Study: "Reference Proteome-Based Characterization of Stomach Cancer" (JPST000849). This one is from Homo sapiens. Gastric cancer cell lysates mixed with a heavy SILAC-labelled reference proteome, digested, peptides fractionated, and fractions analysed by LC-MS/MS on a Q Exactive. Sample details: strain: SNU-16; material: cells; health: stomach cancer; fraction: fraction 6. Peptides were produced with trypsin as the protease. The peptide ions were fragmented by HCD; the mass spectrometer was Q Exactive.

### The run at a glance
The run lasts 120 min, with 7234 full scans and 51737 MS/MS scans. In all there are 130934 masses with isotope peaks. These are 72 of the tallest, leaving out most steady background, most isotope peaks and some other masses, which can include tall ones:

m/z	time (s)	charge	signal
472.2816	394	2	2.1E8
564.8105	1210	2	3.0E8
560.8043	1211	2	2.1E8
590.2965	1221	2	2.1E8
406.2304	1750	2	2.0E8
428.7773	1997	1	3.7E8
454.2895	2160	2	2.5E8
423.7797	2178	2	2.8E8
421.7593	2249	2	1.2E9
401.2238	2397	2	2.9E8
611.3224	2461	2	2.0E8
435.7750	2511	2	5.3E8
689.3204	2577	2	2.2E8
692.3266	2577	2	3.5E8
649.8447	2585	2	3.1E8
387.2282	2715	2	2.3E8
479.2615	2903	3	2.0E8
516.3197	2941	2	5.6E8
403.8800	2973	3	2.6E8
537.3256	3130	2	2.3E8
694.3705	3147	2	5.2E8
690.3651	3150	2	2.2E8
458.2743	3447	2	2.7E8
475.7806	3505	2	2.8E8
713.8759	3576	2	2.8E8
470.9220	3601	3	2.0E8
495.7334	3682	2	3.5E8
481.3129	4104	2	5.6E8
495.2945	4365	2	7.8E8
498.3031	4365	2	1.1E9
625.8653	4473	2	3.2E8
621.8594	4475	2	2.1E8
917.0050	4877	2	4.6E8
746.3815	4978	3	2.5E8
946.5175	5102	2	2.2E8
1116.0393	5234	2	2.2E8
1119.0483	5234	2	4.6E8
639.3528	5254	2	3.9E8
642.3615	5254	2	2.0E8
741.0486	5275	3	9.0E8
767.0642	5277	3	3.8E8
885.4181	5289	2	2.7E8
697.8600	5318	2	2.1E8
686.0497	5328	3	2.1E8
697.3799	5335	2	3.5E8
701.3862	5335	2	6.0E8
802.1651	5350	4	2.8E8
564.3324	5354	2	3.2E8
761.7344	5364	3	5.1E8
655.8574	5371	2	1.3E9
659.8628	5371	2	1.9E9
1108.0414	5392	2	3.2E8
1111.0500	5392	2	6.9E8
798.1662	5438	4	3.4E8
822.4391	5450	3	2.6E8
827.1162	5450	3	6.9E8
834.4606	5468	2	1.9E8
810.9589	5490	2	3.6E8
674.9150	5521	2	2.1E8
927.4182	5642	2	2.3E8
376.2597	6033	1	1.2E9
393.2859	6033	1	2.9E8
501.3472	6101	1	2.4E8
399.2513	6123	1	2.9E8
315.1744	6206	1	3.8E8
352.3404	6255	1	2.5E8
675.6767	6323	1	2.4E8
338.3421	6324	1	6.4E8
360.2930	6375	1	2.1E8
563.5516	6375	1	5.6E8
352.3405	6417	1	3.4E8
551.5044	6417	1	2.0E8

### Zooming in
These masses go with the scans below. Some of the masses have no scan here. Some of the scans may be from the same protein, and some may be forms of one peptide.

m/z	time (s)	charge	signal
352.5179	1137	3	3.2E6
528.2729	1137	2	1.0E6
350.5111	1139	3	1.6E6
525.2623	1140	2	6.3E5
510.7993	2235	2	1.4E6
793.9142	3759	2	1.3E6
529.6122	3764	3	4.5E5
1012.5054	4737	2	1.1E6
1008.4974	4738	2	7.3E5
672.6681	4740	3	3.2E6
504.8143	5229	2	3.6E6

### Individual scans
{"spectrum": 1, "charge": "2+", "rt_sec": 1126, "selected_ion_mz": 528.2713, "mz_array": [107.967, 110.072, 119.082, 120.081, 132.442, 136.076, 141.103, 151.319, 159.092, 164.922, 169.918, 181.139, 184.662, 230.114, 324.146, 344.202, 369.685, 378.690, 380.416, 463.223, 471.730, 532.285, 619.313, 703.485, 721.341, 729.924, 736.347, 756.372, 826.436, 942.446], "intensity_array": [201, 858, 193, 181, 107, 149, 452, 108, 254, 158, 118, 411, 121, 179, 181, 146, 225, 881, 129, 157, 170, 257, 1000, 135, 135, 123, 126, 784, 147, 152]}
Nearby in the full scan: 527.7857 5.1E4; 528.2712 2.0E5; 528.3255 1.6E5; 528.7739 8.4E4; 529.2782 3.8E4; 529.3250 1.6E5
Best candidate: IWHSSTYR[+6.0201]
Estimated confidence: near certain, 99%
Annotation: 110.07: immonium H, 136.08: immonium Y, 159.09: immonium W, 181.14: y1, 324.15: WH internal, 344.20: y2, 369.69: y6-H2O²⁺, 378.69: y6²⁺, 471.73: y7²⁺, 532.29: y4, 619.31: y5, 756.37: y6, 942.45: y7

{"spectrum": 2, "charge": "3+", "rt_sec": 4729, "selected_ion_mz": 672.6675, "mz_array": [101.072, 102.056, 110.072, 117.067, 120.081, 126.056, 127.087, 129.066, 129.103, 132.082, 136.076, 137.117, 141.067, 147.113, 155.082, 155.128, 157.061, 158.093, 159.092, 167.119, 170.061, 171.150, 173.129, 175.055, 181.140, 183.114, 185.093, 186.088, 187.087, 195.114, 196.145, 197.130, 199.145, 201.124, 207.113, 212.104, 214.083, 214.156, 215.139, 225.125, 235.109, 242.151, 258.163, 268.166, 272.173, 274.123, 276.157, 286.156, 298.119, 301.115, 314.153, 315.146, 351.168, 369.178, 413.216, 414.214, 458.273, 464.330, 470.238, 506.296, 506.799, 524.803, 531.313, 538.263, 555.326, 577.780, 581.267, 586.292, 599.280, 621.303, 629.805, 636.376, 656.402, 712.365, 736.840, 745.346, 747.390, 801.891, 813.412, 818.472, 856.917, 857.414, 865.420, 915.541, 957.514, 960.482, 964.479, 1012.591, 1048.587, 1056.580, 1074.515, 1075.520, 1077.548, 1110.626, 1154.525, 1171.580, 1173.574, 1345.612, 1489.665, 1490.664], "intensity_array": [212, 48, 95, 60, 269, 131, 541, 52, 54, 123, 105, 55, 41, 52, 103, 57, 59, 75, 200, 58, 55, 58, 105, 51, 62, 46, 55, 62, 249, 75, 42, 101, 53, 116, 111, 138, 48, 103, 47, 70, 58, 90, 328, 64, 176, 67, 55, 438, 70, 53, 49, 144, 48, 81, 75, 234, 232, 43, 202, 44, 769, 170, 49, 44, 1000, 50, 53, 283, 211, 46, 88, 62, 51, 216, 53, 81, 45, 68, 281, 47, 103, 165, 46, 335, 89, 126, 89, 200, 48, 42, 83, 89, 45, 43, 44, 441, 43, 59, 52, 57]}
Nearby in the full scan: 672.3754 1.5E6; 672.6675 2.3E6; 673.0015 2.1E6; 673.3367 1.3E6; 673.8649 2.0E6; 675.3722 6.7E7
Best candidate: VWQLGSSSPNFTLEGHEK
Estimated confidence: near certain, 99%
Annotation: 101.07: immonium Q, 102.06: immonium E, 110.07: immonium H, 120.08: immonium F, 129.10: y1-H2O, 147.11: y1, 159.09: immonium W, 207.11: y3²⁺, 258.16: a2, 276.16: y2, 286.16: b2, 413.22: y3, 414.21: b3, 470.24: y4, 577.78: y10-NH3²⁺, 581.27: y5-H2O, 586.29: y10²⁺, 599.28: y5, 621.30: y11-NH3²⁺, 629.81: y11²⁺, 712.37: y6, 736.84: y14-NH3²⁺, 745.35: y14²⁺, 801.89: y15²⁺, 813.41: y7, 856.92: y16-H2O²⁺, 857.41: y16-NH3²⁺, 960.48: y8, 1074.52: y9, 1075.52: y9+i, 1171.58: y10

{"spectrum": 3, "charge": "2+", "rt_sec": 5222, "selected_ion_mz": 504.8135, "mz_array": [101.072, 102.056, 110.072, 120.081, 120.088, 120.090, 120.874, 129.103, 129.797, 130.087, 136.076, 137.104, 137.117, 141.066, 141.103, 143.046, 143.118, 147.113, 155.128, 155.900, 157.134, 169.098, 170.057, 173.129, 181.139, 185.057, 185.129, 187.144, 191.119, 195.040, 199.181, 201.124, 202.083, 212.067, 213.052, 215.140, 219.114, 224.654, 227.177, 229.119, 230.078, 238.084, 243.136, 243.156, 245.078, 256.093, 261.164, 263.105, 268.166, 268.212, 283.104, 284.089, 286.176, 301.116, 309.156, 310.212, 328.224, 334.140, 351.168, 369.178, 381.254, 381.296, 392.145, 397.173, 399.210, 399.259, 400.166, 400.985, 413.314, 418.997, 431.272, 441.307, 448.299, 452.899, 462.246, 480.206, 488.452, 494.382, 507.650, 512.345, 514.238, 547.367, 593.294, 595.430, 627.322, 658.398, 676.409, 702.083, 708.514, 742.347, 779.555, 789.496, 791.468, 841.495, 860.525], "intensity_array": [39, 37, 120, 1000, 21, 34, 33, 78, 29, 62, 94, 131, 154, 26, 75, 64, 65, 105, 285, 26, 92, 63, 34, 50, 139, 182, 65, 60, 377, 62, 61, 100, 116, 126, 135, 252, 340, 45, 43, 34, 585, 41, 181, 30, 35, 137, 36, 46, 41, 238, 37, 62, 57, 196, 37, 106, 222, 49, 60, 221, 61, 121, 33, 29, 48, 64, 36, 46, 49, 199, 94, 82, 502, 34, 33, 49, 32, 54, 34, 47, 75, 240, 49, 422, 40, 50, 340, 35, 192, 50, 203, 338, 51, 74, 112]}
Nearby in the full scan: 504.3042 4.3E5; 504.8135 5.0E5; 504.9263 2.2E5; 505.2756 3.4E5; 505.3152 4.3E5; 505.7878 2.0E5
Best candidate: DNALTLLIK[+8.0142]
Estimated confidence: near certain, 99%
Annotation: 137.12: y1-H2O, 155.13: y1, 202.08: a2, 212.07: b2-H2O, 213.05: b2-NH3, 230.08: b2, 268.17: ALT-H2O internal, 268.21: y2, 283.10: b3-H2O, 284.09: b3-NH3, 286.18: ALT internal, 301.12: b3, 310.21: LTL-H2O internal, 328.22: LTL internal, 381.30: y3, 397.17: b4-NH3, 399.26: ALTL internal, 441.31: LTLL internal, 494.38: y4, 595.43: y5, 708.51: y6, 779.56: y7

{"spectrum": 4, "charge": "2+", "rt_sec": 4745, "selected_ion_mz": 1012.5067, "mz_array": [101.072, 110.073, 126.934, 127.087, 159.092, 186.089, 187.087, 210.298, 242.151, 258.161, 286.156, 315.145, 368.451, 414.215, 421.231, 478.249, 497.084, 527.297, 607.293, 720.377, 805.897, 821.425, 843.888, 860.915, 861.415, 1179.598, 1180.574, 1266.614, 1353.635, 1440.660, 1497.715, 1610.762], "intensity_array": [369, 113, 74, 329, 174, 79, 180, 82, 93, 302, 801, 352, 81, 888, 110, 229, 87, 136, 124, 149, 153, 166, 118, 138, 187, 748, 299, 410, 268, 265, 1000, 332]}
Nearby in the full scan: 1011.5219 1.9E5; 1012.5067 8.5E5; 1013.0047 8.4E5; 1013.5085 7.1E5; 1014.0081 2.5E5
Compared with scan 2, this peptide measures about 8.02 Da heavier. The peaks in common include scan 2's b2 and b3. Shifted by that mass: that scan's y3 to 421.23, y4 to 478.25, y5 to 607.29, y6 to 720.38, y7 to 821.43.
Best candidate: VWQLGSSSPNFTLEGHEK[+8.0142]
Estimated confidence: near certain, 99%
Annotation: 101.07: immonium Q, 110.07: immonium H, 159.09: immonium W, 242.15: QL internal, 258.16: a2, 286.16: b2, 315.15: WQ internal, 414.22: b3, 421.23: y3, 478.25: y4, 527.30: b4, 607.29: y5, 720.38: y6, 805.90: y15²⁺, 821.43: y7, 860.92: y16-H2O²⁺, 861.42: y16-NH3²⁺, 1179.60: y10, 1266.61: y11, 1353.64: y12, 1440.66: y13, 1497.72: y14, 1610.76: y15

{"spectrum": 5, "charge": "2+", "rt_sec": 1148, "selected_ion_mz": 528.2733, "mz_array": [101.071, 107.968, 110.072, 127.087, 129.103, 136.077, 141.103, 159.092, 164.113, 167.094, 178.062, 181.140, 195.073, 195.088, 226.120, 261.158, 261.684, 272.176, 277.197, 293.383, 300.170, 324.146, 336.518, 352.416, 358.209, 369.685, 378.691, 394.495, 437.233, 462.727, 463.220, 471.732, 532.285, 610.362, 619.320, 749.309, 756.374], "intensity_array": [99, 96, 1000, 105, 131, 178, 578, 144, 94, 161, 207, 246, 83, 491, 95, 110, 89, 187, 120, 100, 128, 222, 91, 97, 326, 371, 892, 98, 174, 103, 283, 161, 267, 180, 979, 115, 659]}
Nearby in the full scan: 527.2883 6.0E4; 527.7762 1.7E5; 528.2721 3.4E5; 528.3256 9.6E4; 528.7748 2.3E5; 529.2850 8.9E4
Same precursor as scan 1 and at about the same time. The peaks in common include scan 1's y1, y4, y5, y6, y6²⁺ and y7²⁺.
Best candidate: IWHSSTYR[+6.0201]
Estimated confidence: near certain, 99%
Annotation: 110.07: immonium H, 136.08: immonium Y, 159.09: immonium W, 164.11: y1-NH3, 181.14: y1, 272.18: a2, 300.17: b2, 324.15: WH internal, 369.69: y6-H2O²⁺, 378.69: y6²⁺, 437.23: b3, 462.73: y7-H2O²⁺, 463.22: y7-NH3²⁺, 471.73: y7²⁺, 532.29: y4, 619.32: y5, 756.37: y6

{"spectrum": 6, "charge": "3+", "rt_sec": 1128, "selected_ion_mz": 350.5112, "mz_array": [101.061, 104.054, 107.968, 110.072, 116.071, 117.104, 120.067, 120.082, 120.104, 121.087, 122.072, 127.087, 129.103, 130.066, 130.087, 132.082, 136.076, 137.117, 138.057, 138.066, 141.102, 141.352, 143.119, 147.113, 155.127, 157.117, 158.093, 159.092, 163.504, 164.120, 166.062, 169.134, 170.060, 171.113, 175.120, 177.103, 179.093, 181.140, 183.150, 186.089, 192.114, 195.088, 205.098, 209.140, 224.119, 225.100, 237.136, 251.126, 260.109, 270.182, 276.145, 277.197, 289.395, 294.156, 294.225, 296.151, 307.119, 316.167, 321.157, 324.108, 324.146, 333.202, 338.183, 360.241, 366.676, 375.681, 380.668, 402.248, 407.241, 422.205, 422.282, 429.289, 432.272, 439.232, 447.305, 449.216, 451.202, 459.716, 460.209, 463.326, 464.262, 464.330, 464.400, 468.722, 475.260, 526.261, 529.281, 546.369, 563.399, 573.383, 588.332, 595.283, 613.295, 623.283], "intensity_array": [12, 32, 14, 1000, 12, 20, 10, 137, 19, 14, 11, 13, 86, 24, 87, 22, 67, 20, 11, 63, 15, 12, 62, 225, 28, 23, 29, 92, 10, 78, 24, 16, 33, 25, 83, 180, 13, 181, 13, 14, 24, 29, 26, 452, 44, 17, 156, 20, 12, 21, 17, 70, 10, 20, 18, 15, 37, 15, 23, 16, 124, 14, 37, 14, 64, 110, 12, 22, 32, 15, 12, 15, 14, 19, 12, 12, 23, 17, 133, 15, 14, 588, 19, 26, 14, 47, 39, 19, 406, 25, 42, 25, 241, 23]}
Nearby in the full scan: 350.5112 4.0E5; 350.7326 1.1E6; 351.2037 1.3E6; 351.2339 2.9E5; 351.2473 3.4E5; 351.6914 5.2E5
Relative to scan 1, this peptide measures about 6.02 Da lighter. Moved by the same mass, divided by the ion's charge: that scan's y1 to 175.12, y2 to 338.18, y4 to 526.26, y5 to 613.30, y6²⁺ to 375.68.
Best candidate: IWHSSTYR
Estimated confidence: near certain, 99%
Annotation: 110.07: immonium H, 136.08: immonium Y, 158.09: y1-NH3, 159.09: immonium W, 175.12: y1, 321.16: y2-NH3, 338.18: y2, 366.68: y6-H2O²⁺, 375.68: y6²⁺, 422.21: y3-NH3, 439.23: y3, 459.72: y7-H2O²⁺, 460.21: y7-NH3²⁺, 468.72: y7²⁺, 526.26: y4, 595.28: y5-H2O, 613.30: y5

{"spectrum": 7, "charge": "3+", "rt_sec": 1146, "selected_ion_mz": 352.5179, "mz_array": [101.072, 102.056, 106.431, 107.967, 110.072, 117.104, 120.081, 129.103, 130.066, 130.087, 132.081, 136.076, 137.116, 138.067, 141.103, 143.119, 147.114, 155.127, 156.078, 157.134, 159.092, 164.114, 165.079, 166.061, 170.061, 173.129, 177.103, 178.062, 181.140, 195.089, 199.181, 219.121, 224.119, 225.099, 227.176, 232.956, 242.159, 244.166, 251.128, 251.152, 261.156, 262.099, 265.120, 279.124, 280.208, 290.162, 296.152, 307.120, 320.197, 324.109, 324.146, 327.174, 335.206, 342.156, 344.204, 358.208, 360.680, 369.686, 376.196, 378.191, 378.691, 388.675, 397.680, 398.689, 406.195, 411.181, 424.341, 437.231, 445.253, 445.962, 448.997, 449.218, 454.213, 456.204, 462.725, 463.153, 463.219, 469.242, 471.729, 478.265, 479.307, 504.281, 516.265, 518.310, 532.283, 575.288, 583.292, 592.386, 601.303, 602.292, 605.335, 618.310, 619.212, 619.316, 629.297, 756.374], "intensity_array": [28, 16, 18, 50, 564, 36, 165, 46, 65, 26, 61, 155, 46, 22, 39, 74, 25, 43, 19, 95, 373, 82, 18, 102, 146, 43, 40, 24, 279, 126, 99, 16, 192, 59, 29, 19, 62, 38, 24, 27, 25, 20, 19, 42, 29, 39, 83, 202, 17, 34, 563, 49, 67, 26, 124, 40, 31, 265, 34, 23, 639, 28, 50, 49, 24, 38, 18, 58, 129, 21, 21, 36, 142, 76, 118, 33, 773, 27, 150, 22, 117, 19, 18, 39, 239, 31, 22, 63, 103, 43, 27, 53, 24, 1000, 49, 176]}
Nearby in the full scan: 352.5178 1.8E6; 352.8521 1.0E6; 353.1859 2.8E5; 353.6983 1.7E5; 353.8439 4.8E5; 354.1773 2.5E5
The same neutral mass as scan 5, in a different charge state and at about the same time. Recurring here: that scan's b3, y1, y4, y5, y6, y6²⁺ and y7²⁺.
Best candidate: IWHSSTYR[+6.0201]
Estimated confidence: near certain, 99%
Annotation: 110.07: immonium H, 136.08: immonium Y, 159.09: immonium W, 164.11: y1-NH3, 181.14: y1, 219.12: b3²⁺, 225.10: HS internal, 265.12: TY internal, 296.15: WH-CO internal, 324.15: WH internal, 327.17: y2-NH3, 344.20: y2, 369.69: y6-H2O²⁺, 378.69: y6²⁺, 411.18: WHS internal, 437.23: b3, 445.25: y3, 462.73: y7-H2O²⁺, 463.22: y7-NH3²⁺, 471.73: y7²⁺, 532.28: y4, 601.30: y5-H2O, 602.29: y5-NH3, 619.32: y5, 756.37: y6

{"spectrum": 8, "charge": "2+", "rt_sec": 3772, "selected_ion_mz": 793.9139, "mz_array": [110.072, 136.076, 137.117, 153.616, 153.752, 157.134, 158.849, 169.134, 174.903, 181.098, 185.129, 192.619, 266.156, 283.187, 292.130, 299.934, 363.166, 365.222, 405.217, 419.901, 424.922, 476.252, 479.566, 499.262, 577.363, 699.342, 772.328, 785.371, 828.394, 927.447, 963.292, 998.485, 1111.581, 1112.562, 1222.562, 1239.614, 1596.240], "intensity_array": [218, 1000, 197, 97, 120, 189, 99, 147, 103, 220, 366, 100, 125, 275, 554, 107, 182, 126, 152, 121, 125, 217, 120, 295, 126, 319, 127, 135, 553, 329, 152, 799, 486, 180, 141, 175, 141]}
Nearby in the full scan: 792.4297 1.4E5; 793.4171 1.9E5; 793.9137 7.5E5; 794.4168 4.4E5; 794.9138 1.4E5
Best candidate: IAYQLAVEAESEQK[+8.0142]
Estimated confidence: near certain, 99%
Annotation: 136.08: immonium Y, 137.12: y1-H2O, 157.13: a2, 185.13: b2, 266.16: y2-NH3, 283.19: y2, 292.13: YQ internal, 363.17: AYQ internal, 405.22: YQL internal, 476.25: b4, 499.26: y4, 699.34: y6, 828.39: y7, 927.45: y8, 998.49: y9, 1111.58: y10, 1239.61: y11

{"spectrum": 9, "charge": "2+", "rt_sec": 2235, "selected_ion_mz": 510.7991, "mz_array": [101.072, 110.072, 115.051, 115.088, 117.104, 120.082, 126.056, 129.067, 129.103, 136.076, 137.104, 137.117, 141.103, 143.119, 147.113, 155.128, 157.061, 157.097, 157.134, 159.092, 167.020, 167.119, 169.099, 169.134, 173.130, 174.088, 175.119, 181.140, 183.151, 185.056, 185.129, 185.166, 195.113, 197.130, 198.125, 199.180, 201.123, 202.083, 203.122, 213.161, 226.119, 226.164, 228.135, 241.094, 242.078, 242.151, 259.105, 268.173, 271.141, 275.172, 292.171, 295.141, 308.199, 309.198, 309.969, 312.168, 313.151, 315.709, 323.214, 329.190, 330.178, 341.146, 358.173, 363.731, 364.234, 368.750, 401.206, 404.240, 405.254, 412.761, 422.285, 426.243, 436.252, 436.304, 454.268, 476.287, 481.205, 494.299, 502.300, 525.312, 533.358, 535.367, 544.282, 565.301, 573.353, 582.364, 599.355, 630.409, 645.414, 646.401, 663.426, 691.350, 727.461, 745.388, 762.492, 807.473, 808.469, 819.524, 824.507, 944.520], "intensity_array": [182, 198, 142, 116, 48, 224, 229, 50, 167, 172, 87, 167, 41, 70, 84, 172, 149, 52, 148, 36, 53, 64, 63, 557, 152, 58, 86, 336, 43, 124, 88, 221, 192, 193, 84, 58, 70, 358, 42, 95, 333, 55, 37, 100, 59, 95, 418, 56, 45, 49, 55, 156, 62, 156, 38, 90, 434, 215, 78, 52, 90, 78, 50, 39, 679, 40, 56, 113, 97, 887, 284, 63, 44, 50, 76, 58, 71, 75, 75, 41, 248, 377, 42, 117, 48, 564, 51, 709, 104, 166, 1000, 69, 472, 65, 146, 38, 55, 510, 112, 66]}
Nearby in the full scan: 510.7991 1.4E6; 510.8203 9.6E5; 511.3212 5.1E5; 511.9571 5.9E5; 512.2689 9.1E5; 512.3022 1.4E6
Best candidate: SNGVQLLQR[+6.0201]
Estimated confidence: near certain, 99%
Annotation: 101.07: immonium Q, 174.09: a2, 181.14: y1, 185.06: b2-NH3, 202.08: b2, 241.09: b3-H2O, 242.08: b3-NH3, 259.11: b3, 271.14: NGV internal, 292.17: y2-NH3, 309.20: y2, 330.18: a4, 341.15: b4-NH3, 358.17: b4, 405.25: y3-NH3, 422.29: y3, 535.37: y4, 646.40: y5-NH3, 663.43: y5, 762.49: y6, 819.52: y7

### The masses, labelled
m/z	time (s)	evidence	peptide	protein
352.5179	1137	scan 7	IWHSSTYR[+6.0201]	COPB2
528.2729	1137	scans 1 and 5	IWHSSTYR[+6.0201]	COPB2
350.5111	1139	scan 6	IWHSSTYR	COPB2
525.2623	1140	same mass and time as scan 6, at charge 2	IWHSSTYR	COPB2
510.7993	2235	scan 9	SNGVQLLQR[+6.0201]	UNC45A
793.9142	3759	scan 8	IAYQLAVEAESEQK[+8.0142]	COPB2
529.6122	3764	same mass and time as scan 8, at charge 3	IAYQLAVEAESEQK[+8.0142]	COPB2
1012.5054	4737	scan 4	VWQLGSSSPNFTLEGHEK[+8.0142]	COPB2
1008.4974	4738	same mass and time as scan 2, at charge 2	VWQLGSSSPNFTLEGHEK	COPB2
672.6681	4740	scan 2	VWQLGSSSPNFTLEGHEK	COPB2
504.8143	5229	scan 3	DNALTLLIK[+8.0142]	UNC45A

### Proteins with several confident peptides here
- Scans 1, 2, 4, 5, 6, 7 and 8: 3 peptides of Coatomer subunit beta' (COPB2, P35606). These scans cover residues 169-186, 255-262 and 656-669 of its 906 residues.
- Scans 3 and 9: 2 peptides of Protein unc-45 homolog A (UNC45A, Q9H3U1). These scans cover residues 194-202 and 313-321 of its 944 residues.